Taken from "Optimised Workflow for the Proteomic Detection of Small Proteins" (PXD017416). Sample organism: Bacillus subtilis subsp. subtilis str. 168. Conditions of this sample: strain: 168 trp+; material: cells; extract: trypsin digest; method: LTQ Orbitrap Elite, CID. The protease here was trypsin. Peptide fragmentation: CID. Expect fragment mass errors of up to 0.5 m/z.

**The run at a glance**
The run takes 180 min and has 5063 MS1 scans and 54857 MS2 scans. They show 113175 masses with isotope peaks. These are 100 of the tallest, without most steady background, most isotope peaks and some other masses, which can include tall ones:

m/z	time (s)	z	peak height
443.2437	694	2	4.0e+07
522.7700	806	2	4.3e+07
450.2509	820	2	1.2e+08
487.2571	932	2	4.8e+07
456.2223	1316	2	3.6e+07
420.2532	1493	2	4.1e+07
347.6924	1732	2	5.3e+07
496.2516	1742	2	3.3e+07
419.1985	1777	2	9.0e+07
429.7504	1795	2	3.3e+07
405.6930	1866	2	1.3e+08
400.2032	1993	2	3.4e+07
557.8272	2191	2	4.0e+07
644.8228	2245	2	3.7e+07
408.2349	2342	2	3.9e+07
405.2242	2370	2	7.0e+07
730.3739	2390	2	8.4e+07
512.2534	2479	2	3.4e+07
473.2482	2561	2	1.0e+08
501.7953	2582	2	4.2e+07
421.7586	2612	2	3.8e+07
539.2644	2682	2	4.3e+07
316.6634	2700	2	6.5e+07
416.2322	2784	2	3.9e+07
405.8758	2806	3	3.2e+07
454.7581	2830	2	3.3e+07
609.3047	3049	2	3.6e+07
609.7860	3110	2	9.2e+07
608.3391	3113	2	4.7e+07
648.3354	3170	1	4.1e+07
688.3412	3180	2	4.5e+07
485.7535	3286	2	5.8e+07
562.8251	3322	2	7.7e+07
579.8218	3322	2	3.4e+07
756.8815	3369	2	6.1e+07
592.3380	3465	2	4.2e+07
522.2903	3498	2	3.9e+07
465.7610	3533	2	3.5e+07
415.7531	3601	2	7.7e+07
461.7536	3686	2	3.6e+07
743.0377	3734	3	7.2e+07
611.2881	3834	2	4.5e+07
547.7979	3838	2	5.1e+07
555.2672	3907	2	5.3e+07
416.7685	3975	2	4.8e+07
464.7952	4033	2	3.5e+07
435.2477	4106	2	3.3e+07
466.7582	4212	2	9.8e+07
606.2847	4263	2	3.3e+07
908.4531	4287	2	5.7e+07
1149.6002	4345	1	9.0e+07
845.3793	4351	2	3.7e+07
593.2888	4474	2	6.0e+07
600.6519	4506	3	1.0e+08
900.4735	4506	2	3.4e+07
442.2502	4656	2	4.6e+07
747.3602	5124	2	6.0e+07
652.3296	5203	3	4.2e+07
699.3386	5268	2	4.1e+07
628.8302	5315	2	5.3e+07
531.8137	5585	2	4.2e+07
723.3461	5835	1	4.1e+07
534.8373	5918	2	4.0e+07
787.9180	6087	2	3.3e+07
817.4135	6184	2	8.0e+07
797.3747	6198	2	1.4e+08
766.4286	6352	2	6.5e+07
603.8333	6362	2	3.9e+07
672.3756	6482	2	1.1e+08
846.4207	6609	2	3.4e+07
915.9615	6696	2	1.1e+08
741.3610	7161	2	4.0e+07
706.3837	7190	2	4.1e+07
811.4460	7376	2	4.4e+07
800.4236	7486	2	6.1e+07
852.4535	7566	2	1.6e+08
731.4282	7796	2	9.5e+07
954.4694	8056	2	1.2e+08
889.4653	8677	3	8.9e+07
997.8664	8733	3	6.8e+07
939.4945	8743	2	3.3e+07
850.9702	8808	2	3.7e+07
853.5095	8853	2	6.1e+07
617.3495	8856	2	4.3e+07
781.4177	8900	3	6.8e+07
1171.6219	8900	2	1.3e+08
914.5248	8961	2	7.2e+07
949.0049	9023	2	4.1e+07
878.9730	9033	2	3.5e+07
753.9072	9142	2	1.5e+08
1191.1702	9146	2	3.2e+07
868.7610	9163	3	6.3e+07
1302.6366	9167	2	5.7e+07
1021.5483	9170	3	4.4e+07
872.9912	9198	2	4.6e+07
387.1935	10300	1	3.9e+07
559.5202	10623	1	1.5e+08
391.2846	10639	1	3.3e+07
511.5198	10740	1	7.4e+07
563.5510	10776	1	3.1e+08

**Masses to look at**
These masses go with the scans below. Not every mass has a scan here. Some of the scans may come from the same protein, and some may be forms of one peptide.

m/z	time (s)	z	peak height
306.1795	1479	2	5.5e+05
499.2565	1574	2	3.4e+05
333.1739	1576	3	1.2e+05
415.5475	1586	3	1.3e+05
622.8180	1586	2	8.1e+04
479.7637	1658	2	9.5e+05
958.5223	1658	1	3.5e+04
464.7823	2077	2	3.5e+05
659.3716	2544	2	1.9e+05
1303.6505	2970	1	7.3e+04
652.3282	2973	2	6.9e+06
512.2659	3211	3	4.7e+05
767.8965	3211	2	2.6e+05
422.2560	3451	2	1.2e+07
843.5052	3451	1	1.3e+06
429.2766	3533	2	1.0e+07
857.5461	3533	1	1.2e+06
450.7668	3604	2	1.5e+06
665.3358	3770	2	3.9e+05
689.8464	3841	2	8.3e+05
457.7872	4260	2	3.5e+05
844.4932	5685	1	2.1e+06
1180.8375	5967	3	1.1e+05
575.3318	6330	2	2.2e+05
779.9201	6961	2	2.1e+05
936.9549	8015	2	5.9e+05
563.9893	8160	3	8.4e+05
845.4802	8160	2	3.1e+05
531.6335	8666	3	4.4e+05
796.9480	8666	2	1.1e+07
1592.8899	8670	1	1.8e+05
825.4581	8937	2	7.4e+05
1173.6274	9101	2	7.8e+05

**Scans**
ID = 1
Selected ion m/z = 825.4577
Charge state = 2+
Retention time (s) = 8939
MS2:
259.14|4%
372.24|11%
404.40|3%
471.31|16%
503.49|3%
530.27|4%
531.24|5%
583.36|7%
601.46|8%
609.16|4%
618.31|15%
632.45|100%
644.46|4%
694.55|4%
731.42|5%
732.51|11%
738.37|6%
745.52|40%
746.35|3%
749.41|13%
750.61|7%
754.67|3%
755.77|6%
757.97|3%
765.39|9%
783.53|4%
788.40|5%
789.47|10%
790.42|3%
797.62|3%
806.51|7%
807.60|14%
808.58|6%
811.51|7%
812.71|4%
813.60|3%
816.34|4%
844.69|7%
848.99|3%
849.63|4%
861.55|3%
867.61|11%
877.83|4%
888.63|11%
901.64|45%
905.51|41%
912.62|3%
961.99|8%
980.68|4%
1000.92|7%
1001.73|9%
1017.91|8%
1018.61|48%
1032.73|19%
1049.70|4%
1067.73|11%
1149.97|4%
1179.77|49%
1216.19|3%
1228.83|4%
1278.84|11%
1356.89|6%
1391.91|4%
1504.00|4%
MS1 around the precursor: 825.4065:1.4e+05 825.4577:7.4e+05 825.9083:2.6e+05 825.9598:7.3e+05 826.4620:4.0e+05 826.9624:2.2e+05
Plausible peptides:
- [Carbamidomethyl]-SNLVFMGVLPLQFK: more likely than not, 70%
- something else: less likely, 30%
Protein: Aconitate hydratase A (citB, P09339), if the peptide is right
Peak annotations: b2 = 259.14; b3 = 372.24; b4 = 471.31; b5-17 = 601.46; b5 = 618.31; y5 = 632.45; b6-18 = 731.42; b6-17 = 732.51; y6 = 745.52; y6 M+1 = 746.35; b6 = 749.41; b6 M+1 = 750.61; b7-18 = 788.40; b7-17 = 789.47; b7-17 M+1 = 790.42; b7 = 806.51; y7 = 844.69; b8-17 = 888.63; y8 = 901.64; b8 = 905.51; b9 = 1018.61; y9 = 1032.73; y10 = 1179.77; b11 = 1228.83; y11 = 1278.84; b12 = 1356.89; y12 = 1391.91; b13 = 1504.00

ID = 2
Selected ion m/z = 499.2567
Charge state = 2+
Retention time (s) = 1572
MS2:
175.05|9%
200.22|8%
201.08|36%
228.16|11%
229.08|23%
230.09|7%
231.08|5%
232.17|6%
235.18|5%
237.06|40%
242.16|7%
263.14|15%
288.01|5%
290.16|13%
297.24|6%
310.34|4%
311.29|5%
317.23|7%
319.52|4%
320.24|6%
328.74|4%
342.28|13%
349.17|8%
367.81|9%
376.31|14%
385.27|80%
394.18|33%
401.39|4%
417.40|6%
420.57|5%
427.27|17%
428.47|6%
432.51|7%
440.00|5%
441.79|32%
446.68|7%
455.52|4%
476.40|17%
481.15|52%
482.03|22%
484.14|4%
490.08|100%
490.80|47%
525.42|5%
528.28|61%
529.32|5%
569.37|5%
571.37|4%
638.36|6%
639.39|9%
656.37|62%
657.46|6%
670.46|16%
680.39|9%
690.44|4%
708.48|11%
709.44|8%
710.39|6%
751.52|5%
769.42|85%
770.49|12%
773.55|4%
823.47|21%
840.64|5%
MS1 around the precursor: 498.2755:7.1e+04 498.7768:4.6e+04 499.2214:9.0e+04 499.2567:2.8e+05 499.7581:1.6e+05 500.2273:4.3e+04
Plausible peptides:
- DILQTHDR: almost certain, 99%
Protein: Chemotaxis protein CheA (cheA, P29072)
Peak annotations: y1 = 175.05; a2 = 201.08; b2 = 229.08; y2 = 290.16; y5(2+) = 328.74; b3 = 342.28; y6-18(2+) = 376.31; y6(2+) = 385.27; y3 = 427.27; y7(2+) = 441.79; prec-18(2+) = 490.08; y4 = 528.28; y4 M+1 = 529.32; b5 = 571.37; y5-18 = 638.36; y5-17 = 639.39; y5 = 656.37; y5 M+1 = 657.46; a6 = 680.39; b6-18 = 690.44; b6 = 708.48; y6-18 = 751.52; y6 = 769.42; y6 M+1 = 770.49; b7 = 823.47

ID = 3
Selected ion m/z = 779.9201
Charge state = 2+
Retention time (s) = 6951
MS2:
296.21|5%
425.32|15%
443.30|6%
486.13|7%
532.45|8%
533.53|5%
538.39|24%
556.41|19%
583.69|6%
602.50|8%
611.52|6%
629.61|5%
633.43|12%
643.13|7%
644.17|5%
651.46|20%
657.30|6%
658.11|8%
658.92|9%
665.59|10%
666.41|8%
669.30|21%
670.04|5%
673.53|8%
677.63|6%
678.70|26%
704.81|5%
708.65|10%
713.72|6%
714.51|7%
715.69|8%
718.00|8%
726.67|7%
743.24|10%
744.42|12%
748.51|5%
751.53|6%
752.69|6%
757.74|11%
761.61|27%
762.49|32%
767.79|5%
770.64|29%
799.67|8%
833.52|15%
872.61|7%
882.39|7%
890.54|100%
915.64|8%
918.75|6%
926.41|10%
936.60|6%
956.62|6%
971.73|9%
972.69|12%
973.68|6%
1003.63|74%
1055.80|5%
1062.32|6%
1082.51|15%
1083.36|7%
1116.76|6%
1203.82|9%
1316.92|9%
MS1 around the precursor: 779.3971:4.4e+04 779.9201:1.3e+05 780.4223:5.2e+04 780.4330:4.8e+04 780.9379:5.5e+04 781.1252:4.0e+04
Plausible peptides:
- IELSIIGAETELDR: almost certain, 99%
Protein: Chemotaxis protein CheA (cheA, P29072)
Peak annotations: b4-18 = 425.32; b4 = 443.30; y4 = 532.45; b5-18 = 538.39; b5 = 556.41; y11(2+) = 602.50; y5 = 633.43; b6-18 = 651.46; y12(2+) = 658.92; b7 = 726.67; y6-18 = 744.42; y6 = 762.49; y7 = 833.52; y8-18 = 872.61; y8 = 890.54; y9 = 1003.63; y10 = 1116.76; y11 = 1203.82; y12 = 1316.92

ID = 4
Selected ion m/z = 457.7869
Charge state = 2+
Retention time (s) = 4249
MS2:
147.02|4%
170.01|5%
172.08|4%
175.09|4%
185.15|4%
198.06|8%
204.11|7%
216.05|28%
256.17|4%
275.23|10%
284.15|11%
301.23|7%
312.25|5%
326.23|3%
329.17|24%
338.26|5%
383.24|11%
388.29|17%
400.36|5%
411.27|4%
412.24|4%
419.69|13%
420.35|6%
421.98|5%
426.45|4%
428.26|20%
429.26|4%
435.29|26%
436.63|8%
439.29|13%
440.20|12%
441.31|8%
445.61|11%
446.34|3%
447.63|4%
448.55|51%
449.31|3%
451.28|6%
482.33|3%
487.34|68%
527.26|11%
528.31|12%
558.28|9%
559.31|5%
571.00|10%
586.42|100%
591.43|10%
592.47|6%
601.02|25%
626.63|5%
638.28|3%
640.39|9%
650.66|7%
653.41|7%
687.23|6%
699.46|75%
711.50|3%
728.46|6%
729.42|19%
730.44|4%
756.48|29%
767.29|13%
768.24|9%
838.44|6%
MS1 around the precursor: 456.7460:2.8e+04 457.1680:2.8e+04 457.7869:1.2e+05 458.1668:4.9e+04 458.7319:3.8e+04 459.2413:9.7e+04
Plausible peptides:
- [Carbamidomethyl]-TGLVVLAGK: more likely than not, 75%
- something else: less likely, 25%
Protein: Aconitate hydratase A (citB, P09339), if the peptide is right
Peak annotations: y1 = 147.02; b2-18 = 198.06; y2 = 204.11; b2 = 216.05; y3 = 275.23; a3 = 301.23; b3 = 329.17; y4 = 388.29; b4 = 428.26; b4 M+1 = 429.26; prec-18(2+) = 448.55; y5 = 487.34; b5 = 527.26; y6 = 586.42; b6 = 640.39; y7 = 699.46; b7 = 711.50; y8 = 756.48

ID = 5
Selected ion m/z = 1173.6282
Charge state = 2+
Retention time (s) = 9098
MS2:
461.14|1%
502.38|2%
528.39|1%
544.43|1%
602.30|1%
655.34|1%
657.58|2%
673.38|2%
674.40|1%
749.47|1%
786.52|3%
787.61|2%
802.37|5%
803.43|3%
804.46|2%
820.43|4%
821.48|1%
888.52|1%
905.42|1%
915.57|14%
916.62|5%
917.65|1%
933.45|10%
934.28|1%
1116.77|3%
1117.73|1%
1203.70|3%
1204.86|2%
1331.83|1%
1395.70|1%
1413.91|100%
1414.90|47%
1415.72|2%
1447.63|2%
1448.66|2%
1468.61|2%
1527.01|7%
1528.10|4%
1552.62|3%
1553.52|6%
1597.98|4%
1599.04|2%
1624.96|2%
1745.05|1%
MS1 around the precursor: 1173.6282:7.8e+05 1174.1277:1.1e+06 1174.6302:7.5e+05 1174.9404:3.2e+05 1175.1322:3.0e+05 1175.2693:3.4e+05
Plausible peptides:
- LEEETFAIPISSIIETAVIDR: almost certain, 99%
Protein: Chemotaxis protein CheA (cheA, P29072)
Peak annotations: y4 = 502.38; y7-17 = 786.52; y7-17 M+1 = 787.61; b7-18 = 802.37; b7 = 820.43; b7 M+1 = 821.48; b8-18 = 915.57; b8 = 933.45; b8 M+1 = 934.28; y10 = 1116.77; y10 M+1 = 1117.73; y11 = 1203.70; y11 M+1 = 1204.86; y13 = 1413.91; y13 M+1 = 1414.90; y14 = 1527.01; y14 M+1 = 1528.10; y15 = 1597.98; y15 M+1 = 1599.04

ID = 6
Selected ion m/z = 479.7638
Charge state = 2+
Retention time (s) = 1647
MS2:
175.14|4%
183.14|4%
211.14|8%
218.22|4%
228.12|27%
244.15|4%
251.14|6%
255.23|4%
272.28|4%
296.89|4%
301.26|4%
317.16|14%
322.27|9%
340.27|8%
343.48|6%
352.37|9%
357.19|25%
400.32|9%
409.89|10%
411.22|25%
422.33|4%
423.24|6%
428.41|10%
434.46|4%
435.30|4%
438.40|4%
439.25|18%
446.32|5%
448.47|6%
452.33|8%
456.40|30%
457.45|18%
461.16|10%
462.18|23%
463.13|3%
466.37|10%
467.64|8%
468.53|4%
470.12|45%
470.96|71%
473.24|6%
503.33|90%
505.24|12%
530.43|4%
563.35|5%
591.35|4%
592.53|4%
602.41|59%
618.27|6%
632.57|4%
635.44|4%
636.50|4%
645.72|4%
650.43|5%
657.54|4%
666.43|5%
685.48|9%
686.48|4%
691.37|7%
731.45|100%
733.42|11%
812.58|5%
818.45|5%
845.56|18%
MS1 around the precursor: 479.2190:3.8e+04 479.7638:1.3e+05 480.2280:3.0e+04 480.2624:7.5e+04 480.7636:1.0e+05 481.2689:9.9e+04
Plausible peptides:
- LNEVGEVAK: almost certain, 99%
Protein: Chemotaxis protein CheA (cheA, P29072)
Peak annotations: b2-17 = 211.14; y2 = 218.22; b2 = 228.12; y3 = 317.16; b3-17 = 340.27; b3 = 357.19; y8(2+) = 423.24; b4-17 = 439.25; y4 = 446.32; b4 = 456.40; prec-18(2+) = 470.96; y5 = 503.33; y6 = 602.41; y7 = 731.45; b8 = 812.58; y8 = 845.56

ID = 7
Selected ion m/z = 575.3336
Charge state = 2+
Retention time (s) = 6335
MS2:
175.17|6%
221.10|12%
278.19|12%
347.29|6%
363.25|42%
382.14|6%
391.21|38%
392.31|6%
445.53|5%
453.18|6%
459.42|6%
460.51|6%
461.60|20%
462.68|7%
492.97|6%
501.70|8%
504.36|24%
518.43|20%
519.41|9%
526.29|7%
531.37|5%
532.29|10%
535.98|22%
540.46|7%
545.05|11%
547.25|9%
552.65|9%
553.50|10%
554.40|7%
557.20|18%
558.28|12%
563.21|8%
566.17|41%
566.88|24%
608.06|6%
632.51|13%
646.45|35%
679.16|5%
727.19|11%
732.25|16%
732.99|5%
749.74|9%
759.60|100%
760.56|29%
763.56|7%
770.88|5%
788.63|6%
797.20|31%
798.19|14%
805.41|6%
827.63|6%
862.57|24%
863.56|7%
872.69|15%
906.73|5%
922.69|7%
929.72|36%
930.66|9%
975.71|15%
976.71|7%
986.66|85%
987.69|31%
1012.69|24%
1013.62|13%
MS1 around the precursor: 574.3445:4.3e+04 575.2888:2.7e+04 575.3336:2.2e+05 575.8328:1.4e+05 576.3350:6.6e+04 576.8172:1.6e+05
Plausible peptides:
- [Delta:H(2)C(2)]-HGGILQMVLR: highly likely, 85%
- something else: less likely, 15%
Protein: Aconitate hydratase A (citB, P09339)
Peak annotations: y1 = 175.17; b2 = 221.10; b3 = 278.19; a4 = 363.25; b4 = 391.21; b4 M+1 = 392.31; b5 = 504.36; y4 = 518.43; y4 M+1 = 519.41; prec-18(2+) = 566.17; b6 = 632.51; y5 = 646.45; y6 = 759.60; y6 M+1 = 760.56; b7 = 763.56; b8 = 862.57; b8 M+1 = 863.56; y7 = 872.69; y8 = 929.72; y8 M+1 = 930.66; b9 = 975.71; b9 M+1 = 976.71; y9 = 986.66; y9 M+1 = 987.69

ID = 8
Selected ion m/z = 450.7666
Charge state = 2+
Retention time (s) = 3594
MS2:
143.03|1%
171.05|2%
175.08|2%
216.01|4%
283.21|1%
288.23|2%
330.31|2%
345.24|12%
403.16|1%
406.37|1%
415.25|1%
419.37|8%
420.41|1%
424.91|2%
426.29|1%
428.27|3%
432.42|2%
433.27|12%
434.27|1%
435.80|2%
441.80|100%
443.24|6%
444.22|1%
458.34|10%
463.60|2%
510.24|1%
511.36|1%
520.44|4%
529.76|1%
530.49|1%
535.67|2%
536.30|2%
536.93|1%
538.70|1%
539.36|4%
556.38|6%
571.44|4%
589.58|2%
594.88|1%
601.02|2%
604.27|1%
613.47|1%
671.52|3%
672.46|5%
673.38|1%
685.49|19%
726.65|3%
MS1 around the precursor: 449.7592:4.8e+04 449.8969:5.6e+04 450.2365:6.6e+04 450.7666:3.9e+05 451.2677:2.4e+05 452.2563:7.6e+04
Plausible peptides:
- [Carbamidomethyl]-GTNLLGIR: more likely than not, 65%
- something else: less likely, 35%
Protein: Aconitate hydratase A (citB, P09339), if the peptide is right
Peak annotations: y1 = 175.08; b2 = 216.01; y3 = 345.24; prec-18(2+) = 441.80; b4 = 443.24; b4 M+1 = 444.22; y4 = 458.34; b5-17 = 539.36; b5 = 556.38; y5 = 571.44; y6 = 685.49

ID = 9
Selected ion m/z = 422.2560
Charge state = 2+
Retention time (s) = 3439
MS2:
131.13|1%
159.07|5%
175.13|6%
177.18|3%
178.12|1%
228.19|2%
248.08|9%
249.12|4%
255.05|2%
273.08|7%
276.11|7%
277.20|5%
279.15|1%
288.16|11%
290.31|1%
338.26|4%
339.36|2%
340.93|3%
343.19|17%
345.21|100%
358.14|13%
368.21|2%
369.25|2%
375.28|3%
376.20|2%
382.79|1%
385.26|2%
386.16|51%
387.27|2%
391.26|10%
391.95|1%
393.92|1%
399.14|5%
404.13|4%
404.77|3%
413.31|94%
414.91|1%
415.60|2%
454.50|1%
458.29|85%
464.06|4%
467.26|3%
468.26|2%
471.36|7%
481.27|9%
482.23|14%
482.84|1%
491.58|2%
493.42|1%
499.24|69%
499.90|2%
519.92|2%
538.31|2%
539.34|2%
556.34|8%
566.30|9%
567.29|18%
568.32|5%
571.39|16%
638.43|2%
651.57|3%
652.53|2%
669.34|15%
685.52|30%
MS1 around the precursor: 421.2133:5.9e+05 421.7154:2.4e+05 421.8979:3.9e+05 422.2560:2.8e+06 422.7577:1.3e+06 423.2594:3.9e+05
Plausible peptides:
- GTNLLGIR: almost certain, 99%
Protein: Aconitate hydratase A (citB, P09339)
Peak annotations: b2 = 159.07; y1 = 175.13; b3-18 = 255.05; b3 = 273.08; y2 = 288.16; y6(2+) = 343.19; y3 = 345.21; a4 = 358.14; b4-18 = 368.21; b4 = 386.16; b4 M+1 = 387.27; prec-18(2+) = 413.31; y4 = 458.29; b5-18 = 481.27; b5-17 = 482.23; b5 = 499.24; b6-18 = 538.31; b6 = 556.34; y5 = 571.39; b7 = 669.34; y6 = 685.52

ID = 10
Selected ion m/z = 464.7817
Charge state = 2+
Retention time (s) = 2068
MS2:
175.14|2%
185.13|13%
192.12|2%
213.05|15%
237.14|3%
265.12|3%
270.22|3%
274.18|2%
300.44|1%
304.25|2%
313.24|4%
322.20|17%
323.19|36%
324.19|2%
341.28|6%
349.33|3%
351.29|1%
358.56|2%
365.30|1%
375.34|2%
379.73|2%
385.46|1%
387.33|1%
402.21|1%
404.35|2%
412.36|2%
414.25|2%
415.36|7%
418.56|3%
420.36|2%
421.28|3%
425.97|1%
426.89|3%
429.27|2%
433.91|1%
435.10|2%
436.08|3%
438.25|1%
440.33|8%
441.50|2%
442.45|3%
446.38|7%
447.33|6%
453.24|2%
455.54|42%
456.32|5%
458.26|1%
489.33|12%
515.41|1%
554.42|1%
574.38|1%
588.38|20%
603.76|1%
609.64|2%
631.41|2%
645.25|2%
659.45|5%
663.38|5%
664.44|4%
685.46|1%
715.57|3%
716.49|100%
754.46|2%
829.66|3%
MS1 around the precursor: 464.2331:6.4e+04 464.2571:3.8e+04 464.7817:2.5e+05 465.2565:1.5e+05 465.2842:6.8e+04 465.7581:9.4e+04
Plausible peptides:
- VLGAVNTVR: about even, 50%
- VIGAVNTVR: about even, 50%
I/L variants: identical fragment masses.
Protein: Shikimate dehydrogenase (NADP(+)) (aroE, P54374)
Peak annotations (best match): a2 = 185.13; b2 = 213.05; b3 = 270.22; a4 = 313.24; b4-18 = 323.19; b4 = 341.28; a5 = 412.36; y8(2+) = 415.36; b5 = 440.33; b5 M+1 = 441.50; prec-18(2+) = 455.54; y4 = 489.33; y5 = 588.38; y6 = 659.45; y7 = 716.49; b8 = 754.46; y8 = 829.66

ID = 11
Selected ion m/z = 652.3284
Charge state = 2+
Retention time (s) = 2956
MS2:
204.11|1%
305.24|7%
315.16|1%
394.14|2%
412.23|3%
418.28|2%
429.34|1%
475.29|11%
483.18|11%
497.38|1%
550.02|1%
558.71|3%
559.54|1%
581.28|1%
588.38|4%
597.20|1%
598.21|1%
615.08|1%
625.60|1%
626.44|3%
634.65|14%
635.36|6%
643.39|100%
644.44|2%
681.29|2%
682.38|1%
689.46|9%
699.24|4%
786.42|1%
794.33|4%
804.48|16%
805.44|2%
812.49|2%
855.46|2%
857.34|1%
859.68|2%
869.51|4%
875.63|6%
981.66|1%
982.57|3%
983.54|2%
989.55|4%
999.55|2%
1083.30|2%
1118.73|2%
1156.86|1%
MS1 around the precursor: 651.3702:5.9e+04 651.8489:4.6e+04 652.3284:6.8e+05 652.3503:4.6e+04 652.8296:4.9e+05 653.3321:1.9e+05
Plausible peptides:
- QGENADTLGLTGK: almost certain, 99%
Protein: Aconitate hydratase A (citB, P09339)
Peak annotations: y3 = 305.24; b4-17 = 412.23; y4 = 418.28; y5 = 475.29; b5-17 = 483.18; prec-18(2+) = 643.39; y7 = 689.46; b7-17 = 699.24; y8 = 804.48; y8 M+1 = 805.44; b8-17 = 812.49; b9-17 = 869.51; y9 = 875.63; b10-17 = 982.57; b10-17 M+1 = 983.54; y10 = 989.55; b10 = 999.55

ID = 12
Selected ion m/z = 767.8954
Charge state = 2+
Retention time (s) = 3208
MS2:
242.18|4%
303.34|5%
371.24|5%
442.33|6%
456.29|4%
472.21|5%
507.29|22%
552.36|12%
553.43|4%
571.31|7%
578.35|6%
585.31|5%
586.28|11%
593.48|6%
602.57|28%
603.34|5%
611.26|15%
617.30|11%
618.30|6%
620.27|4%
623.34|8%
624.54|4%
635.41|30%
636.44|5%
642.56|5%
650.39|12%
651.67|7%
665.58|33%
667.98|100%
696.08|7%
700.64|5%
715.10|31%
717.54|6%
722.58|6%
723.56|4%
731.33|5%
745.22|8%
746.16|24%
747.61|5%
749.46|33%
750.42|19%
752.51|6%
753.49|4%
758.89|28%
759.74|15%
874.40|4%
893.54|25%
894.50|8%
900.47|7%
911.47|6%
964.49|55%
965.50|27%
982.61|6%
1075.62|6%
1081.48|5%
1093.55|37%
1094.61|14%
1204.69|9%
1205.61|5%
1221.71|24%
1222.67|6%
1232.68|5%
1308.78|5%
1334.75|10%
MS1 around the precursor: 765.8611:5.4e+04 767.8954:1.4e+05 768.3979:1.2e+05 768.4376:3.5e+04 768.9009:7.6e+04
Plausible peptides:
- TVIQEAEEQGFKR: almost certain, 99%
Protein: Chemotaxis protein CheA (cheA, P29072)
Peak annotations: y2 = 303.34; b4 = 442.33; y4 = 507.29; b5 = 571.31; y10-18(2+) = 602.57; y10(2+) = 611.26; y5-18 = 617.30; y5 = 635.41; y5 M+1 = 636.44; y11(2+) = 667.98; y12(2+) = 717.54; prec-18(2+) = 758.89; y7 = 893.54; y7 M+1 = 894.50; b8 = 900.47; y8 = 964.49; y8 M+1 = 965.50; y9-18 = 1075.62; y9 = 1093.55; y9 M+1 = 1094.61; y10-17 or a11 = 1204.69; y10 = 1221.71; y10 M+1 = 1222.67; b11 = 1232.68; y11 = 1334.75

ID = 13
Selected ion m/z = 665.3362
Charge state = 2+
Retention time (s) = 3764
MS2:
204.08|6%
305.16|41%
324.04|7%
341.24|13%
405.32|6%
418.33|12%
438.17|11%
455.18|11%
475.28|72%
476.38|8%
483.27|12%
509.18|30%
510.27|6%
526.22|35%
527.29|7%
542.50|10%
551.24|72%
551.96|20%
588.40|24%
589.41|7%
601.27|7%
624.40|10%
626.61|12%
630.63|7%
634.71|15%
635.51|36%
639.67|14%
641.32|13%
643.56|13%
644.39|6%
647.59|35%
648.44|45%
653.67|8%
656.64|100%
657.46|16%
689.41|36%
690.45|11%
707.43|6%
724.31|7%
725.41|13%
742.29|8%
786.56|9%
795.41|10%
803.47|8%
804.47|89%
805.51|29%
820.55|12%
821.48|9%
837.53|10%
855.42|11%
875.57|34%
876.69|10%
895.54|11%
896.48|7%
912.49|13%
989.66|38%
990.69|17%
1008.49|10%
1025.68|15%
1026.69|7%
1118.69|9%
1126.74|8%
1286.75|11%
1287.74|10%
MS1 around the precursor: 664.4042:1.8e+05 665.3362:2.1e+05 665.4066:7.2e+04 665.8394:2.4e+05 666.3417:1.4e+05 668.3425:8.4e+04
Against scan 11, the neutral mass is about 26.02 Da heavier. Recurring here: scan 11's y3, y4, y5, y7, y8, y9 and y10. Shifted by that mass: scan 11's b10 to 1025.68.
Plausible peptides:
- [Delta:H(2)C(2)]-QGENADTLGLTGK: more likely than not, 80%
- something else: less likely, 20%
Protein: Aconitate hydratase A (citB, P09339), if the peptide is right
Peak annotations: y2 = 204.08; y3 = 305.16; b3-17 = 324.04; b3 = 341.24; y4 = 418.33; b4-17 = 438.17; b4 = 455.18; y5 = 475.28; y5 M+1 = 476.38; b5-17 = 509.18; b5-17 M+1 = 510.27; b5 = 526.22; b5 M+1 = 527.29; y6 = 588.40; y6 M+1 = 589.41; b6 = 641.32; prec-18(2+) = 656.64; y7 = 689.41; y7 M+1 = 690.45; b7-18 = 724.31; b7-17 = 725.41; b7 = 742.29; y8-18 = 786.56; y8 = 804.47; y8 M+1 = 805.51; b8 = 855.42; y9 = 875.57; y9 M+1 = 876.69; b9 = 912.49; y10 = 989.66; y10 M+1 = 990.69; b10-17 = 1008.49; b10 = 1025.68; b10 M+1 = 1026.69; y11 = 1118.69

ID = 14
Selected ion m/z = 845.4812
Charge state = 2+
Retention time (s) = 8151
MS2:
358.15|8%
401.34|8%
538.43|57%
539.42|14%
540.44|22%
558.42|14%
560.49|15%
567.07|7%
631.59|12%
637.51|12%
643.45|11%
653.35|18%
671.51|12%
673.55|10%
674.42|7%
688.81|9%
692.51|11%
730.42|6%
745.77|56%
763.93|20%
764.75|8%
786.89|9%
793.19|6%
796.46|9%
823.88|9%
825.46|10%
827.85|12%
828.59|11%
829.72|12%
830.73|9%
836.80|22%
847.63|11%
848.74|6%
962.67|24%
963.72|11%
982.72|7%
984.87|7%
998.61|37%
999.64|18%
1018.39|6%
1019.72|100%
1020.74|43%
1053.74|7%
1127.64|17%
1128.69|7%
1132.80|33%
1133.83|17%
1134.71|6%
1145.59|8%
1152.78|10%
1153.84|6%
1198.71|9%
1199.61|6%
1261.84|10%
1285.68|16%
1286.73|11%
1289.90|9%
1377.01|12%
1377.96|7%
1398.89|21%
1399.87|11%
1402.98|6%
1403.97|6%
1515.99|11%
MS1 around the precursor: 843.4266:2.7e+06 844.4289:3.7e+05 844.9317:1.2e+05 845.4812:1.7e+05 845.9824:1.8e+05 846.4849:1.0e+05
Plausible peptides:
- TVIDEIGDPLVHLIR: almost certain, 99%
Protein: Chemotaxis protein CheA (cheA, P29072)
Peak annotations: y3 or a4 = 401.34; y4 = 538.43; y4 M+1 = 539.42; b5-18 = 540.44; b5 = 558.42; y10(2+) = 567.07; y11(2+) = 631.59; y5 = 637.51; a6 = 643.45; b6 = 671.51; y13(2+) = 745.77; b8-18 = 825.46; prec-18(2+) = 836.80; y7 = 847.63; y7 M+1 = 848.74; y8 = 962.67; y8 M+1 = 963.72; y9 = 1019.72; y9 M+1 = 1020.74; b10 = 1053.74; y10 = 1132.80; y10 M+1 = 1133.83; b11 = 1152.78; b11 M+1 = 1153.84; y11 = 1261.84; b12 = 1289.90; y12 = 1377.01; y12 M+1 = 1377.96; b13 = 1402.98; b13 M+1 = 1403.97; b14 = 1515.99

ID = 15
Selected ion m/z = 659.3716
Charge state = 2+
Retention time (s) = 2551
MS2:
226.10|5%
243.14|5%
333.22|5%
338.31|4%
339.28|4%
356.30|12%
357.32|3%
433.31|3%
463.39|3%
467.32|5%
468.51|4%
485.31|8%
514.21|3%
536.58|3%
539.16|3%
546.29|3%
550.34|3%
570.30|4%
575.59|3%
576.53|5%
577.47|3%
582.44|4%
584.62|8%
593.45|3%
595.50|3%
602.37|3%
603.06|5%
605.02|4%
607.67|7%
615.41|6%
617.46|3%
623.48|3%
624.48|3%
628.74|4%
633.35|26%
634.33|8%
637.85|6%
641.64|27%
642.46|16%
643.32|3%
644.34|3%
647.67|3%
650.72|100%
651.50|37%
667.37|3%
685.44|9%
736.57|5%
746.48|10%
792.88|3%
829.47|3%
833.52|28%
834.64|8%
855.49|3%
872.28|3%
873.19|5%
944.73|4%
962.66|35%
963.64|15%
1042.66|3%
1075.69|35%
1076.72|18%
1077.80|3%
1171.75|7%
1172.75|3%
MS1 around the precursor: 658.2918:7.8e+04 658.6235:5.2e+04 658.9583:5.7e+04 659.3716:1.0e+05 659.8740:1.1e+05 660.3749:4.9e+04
Plausible peptides:
- NKLESLGGSVSVK: almost certain, 99%
Protein: Chemotaxis protein CheA (cheA, P29072)
Peak annotations: b2-17 = 226.10; b2 = 243.14; y3 = 333.22; b3-18 = 338.31; b3-17 = 339.28; b3 = 356.30; b3 M+1 = 357.32; b4-18 = 467.32; b4 = 485.31; y6 = 576.53; y12(2+) = 602.37; y7-18 = 615.41; y7 = 633.35; y7 M+1 = 634.33; prec-18(2+) = 650.72; b6-18 = 667.37; b6 = 685.44; y8 = 746.48; y9 = 833.52; y9 M+1 = 834.64; y10 = 962.66; y10 M+1 = 963.64; y11 = 1075.69; y11 M+1 = 1076.72; b12 = 1171.75; b12 M+1 = 1172.75

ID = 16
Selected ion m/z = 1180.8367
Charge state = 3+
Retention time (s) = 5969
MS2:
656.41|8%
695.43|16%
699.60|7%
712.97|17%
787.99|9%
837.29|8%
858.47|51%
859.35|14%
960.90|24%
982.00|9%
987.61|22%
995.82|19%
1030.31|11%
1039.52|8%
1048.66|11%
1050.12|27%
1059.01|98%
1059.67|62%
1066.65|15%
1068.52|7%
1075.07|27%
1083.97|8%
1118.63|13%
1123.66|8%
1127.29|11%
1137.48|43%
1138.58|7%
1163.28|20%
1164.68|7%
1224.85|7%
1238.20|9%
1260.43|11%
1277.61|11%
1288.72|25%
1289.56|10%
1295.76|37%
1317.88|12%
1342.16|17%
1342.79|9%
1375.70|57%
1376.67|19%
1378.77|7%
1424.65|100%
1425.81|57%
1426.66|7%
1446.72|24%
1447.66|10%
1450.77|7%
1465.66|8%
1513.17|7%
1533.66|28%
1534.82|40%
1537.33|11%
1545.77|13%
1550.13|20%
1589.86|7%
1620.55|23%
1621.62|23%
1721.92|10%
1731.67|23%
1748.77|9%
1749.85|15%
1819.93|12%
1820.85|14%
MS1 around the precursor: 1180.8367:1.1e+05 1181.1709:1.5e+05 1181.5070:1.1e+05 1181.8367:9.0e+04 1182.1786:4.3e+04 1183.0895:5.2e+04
Plausible peptides:
- LDVN[Deamidated]GAHAESAASAEPAEAQSSASDWEYDEFER: about even, 60%
- something else: about even, 40%
Protein: Chemotaxis protein CheA (cheA, P29072), if the peptide is right
Peak annotations: y5 = 695.43; b15(2+) = 712.97; b17-18(2+) = 787.99; y6 = 858.47; y6 M+1 = 859.35; b20(2+) = 960.90; y7 = 987.61; y18-18(2+) = 1050.12; y18(2+) = 1059.01; b11 = 1066.65; b23(2+) = 1083.97; y19(2+) = 1123.66; b24(2+) = 1127.29; b12 = 1137.48; b12 M+1 = 1138.58; b13 = 1224.85; y22(2+) = 1238.20; b26(2+) or b14-18 = 1277.61; y9 = 1288.72; y9 M+1 = 1289.56; b14 = 1295.76; b27(2+) = 1342.16; y10 = 1375.70; y10 M+1 = 1376.67; b15 = 1424.65; b15 M+1 = 1425.81; y11 = 1446.72; y11 M+1 = 1447.66; y12 = 1533.66; b30(2+) = 1545.77; y29(2+) = 1550.13; y13 = 1620.55; y13 M+1 = 1621.62; b18 = 1721.92; y14 = 1748.77; y15 = 1819.93; y15 M+1 = 1820.85

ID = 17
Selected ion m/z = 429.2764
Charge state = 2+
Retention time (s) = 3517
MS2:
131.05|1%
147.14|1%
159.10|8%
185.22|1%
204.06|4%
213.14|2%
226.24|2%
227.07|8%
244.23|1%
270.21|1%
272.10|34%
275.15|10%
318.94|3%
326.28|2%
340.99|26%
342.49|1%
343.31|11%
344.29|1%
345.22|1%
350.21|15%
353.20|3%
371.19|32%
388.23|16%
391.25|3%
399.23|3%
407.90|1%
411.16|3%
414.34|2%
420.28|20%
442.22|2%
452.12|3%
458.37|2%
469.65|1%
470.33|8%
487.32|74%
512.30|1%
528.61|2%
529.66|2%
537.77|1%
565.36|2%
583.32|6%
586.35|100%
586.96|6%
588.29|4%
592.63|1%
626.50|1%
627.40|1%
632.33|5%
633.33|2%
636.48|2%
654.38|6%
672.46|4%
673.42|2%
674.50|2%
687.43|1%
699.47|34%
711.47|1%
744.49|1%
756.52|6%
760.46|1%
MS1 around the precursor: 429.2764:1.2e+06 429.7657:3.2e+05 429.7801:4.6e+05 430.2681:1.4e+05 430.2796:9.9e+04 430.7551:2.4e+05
Plausible peptides:
- TGLVVLAGK: almost certain, 99%
Protein: Aconitate hydratase A (citB, P09339)
Peak annotations: b2 = 159.10; y2 = 204.06; b3 = 272.10; y3 = 275.15; y7(2+) = 350.21; b4-18 = 353.20; b4 = 371.19; y4 = 388.23; prec-18(2+) = 420.28; b5 = 470.33; y5 = 487.32; b6-18 = 565.36; b6 = 583.32; y6 = 586.35; b7-18 = 636.48; b7 = 654.38; y7 = 699.47; y8 = 756.52

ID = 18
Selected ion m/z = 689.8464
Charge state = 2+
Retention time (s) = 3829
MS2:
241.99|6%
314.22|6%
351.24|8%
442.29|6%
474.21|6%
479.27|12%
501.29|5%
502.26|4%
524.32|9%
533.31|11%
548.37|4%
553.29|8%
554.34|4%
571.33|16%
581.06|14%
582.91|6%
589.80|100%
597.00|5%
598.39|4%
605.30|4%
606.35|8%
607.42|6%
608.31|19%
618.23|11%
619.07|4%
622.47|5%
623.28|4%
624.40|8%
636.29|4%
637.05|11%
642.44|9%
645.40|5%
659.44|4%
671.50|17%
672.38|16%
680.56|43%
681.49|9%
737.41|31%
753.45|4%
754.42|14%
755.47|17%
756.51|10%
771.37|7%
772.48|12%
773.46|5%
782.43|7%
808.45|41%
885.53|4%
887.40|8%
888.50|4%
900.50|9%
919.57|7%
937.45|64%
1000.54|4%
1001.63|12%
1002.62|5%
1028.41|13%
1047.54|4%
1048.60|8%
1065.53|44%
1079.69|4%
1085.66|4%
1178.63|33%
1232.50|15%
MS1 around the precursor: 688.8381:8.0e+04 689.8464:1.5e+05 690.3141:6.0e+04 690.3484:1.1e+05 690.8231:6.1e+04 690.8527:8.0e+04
Compared with scan 12, the neutral mass is about 156.10 Da lighter. The peaks in common include scan 12's b4, b5, b8 and b11. Shifted by that mass: that scan's y4 to 351.24 (y3 here), y5 to 479.27 (y4 here), y7 to 737.41 (y6 here), y8 to 808.45 (y7 here), y9 to 937.45 (y8 here).
Plausible peptides:
- TVIQEAEEQGFK: almost certain, 99%
Protein: Chemotaxis protein CheA (cheA, P29072)
Peak annotations: b3 = 314.22; y3 = 351.24; b4 = 442.29; y4 = 479.27; y9-18(2+) = 524.32; y9(2+) = 533.31; b5-18 = 553.29; b5 = 571.33; y10-18(2+) = 581.06; y10(2+) = 589.80; y5 = 608.31; b6-18 = 624.40; b6 = 642.44; prec-18(2+) = 680.56; y6 = 737.41; b7-18 = 753.45; b7-17 = 754.42; b7 = 771.37; y7 = 808.45; b8 = 900.50; y8-18 = 919.57; y8 = 937.45; a9 = 1000.54; b9 = 1028.41; y9-18 = 1047.54; y9 = 1065.53; b10 = 1085.66; y10 = 1178.63; b11 = 1232.50

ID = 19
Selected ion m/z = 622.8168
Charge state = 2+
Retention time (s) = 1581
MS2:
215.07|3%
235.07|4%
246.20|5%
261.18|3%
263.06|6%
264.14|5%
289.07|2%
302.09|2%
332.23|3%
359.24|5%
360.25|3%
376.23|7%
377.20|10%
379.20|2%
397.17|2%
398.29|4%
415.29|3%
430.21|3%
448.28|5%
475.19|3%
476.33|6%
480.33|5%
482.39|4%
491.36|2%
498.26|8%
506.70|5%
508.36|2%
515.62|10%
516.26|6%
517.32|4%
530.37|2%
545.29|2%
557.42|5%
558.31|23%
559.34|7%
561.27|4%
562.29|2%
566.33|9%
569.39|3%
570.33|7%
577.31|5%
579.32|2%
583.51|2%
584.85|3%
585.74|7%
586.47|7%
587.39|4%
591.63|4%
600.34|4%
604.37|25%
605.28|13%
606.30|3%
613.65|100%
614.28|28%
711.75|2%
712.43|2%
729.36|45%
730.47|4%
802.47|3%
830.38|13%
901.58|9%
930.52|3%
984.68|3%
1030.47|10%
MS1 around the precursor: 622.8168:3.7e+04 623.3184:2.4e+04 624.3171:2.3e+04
Plausible peptides:
- LTEATPSFHNK: almost certain, 99%
Protein: Shikimate dehydrogenase (NADP(+)) (aroE, P54374)
Peak annotations: b2 = 215.07; y2 = 261.18; b4-18 = 397.17; y3 = 398.29; b4 = 415.29; b5-18 = 498.26; y9(2+) = 515.62; b5 = 516.26; y4 = 545.29; y10(2+) = 566.33; prec-18(2+) = 613.65; y6-17 = 712.43; y6 = 729.36; y6 M+1 = 730.47; y7 = 830.38; y8 = 901.58; y9 = 1030.47

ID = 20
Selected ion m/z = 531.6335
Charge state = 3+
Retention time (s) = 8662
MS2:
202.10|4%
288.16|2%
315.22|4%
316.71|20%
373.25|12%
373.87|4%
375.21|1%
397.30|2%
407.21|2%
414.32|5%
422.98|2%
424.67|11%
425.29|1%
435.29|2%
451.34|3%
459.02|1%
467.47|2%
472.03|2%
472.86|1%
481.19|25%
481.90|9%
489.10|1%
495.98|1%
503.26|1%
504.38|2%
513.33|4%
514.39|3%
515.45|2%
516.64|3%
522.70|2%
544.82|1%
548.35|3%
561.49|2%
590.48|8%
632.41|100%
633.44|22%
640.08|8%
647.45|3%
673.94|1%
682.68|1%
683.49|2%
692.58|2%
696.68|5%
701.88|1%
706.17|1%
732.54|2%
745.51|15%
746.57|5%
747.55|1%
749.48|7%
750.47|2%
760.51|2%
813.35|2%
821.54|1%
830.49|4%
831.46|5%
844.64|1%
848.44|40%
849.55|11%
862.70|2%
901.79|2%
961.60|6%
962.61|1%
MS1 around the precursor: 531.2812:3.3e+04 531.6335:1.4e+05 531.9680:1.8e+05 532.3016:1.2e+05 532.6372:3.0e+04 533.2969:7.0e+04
Plausible peptides:
- SNLVFMGVLPLQFK: almost certain, 99%
Protein: Aconitate hydratase A (citB, P09339)
Peak annotations: b2 = 202.10; b3 = 315.22; y5(2+) = 316.71; y6(2+) = 373.25; b4 = 414.32; b8(2+) = 424.67; y8(2+) = 451.34; b9(2+) = 481.19; y10(2+) = 590.48; y5 = 632.41; y5 M+1 = 633.44; y11(2+) = 640.08; y12(2+) = 696.68; y6 = 745.51; y6 M+1 = 746.57; b7 = 749.48; b7 M+1 = 750.47; b8-18 = 830.49; b8-17 = 831.46; b8 = 848.44; b8 M+1 = 849.55; b9 = 961.60; b9 M+1 = 962.61

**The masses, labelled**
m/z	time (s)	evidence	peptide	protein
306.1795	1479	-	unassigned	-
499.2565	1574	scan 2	DILQTHDR	cheA
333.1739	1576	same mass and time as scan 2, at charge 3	DILQTHDR	cheA
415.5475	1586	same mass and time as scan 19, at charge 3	LTEATPSFHNK	aroE
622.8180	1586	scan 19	LTEATPSFHNK	aroE
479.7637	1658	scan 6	LNEVGEVAK	cheA
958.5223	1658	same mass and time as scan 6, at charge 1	LNEVGEVAK	cheA
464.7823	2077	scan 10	VLGAVNTVR (I or L uncertain)	aroE
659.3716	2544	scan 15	NKLESLGGSVSVK	cheA
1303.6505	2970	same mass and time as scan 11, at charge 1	QGENADTLGLTGK	citB
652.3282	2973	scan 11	QGENADTLGLTGK	citB
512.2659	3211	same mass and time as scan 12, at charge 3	TVIQEAEEQGFKR	cheA
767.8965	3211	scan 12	TVIQEAEEQGFKR	cheA
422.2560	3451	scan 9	GTNLLGIR	citB
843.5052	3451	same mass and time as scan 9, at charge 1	GTNLLGIR	citB
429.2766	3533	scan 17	TGLVVLAGK	citB
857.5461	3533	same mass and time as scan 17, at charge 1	TGLVVLAGK	citB
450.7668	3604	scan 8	[Carbamidomethyl]-GTNLLGIR (uncertain)	citB, if the peptide is right
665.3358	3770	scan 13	[Delta:H(2)C(2)]-QGENADTLGLTGK (uncertain)	citB, if the peptide is right
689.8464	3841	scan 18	TVIQEAEEQGFK	cheA
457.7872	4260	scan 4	[Carbamidomethyl]-TGLVVLAGK (uncertain)	citB, if the peptide is right
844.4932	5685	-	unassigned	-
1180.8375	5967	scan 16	LDVN[Deamidated]GAHAESAASAEPAEAQSSASDWEYDEFER (uncertain)	cheA, if the peptide is right
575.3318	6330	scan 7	[Delta:H(2)C(2)]-HGGILQMVLR	citB
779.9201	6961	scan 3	IELSIIGAETELDR	cheA
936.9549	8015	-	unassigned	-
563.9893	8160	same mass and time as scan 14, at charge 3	TVIDEIGDPLVHLIR	cheA
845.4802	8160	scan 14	TVIDEIGDPLVHLIR	cheA
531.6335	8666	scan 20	SNLVFMGVLPLQFK	citB
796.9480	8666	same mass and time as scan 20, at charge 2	SNLVFMGVLPLQFK	citB
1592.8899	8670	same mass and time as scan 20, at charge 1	SNLVFMGVLPLQFK	citB
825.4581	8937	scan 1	[Carbamidomethyl]-SNLVFMGVLPLQFK (uncertain)	citB, if the peptide is right
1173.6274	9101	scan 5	LEEETFAIPISSIIETAVIDR	cheA

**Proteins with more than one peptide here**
- Scans 2, 3, 5, 6, 12, 14, 15 and 18: 8 peptides of Chemotaxis protein CheA (cheA, P29072). These scans cover residues 153-165, 190-198, 379-407, 511-523, 550-570 and 572-579 of its 672 residues. Scan 16 may belong here too.
- Scans 7, 9, 11, 17 and 20: 5 peptides of Aconitate hydratase A (citB, P09339). These scans cover residues 778-786, 800-807, 820-846 and 894-903 of its 909 residues. Scans 1, 4, 8 and 13 may belong here too.
- Scans 10 and 19: 2 peptides of Shikimate dehydrogenase (NADP(+)) (aroE, P54374). These scans cover residues 82-90 and 160-170 of its 280 residues.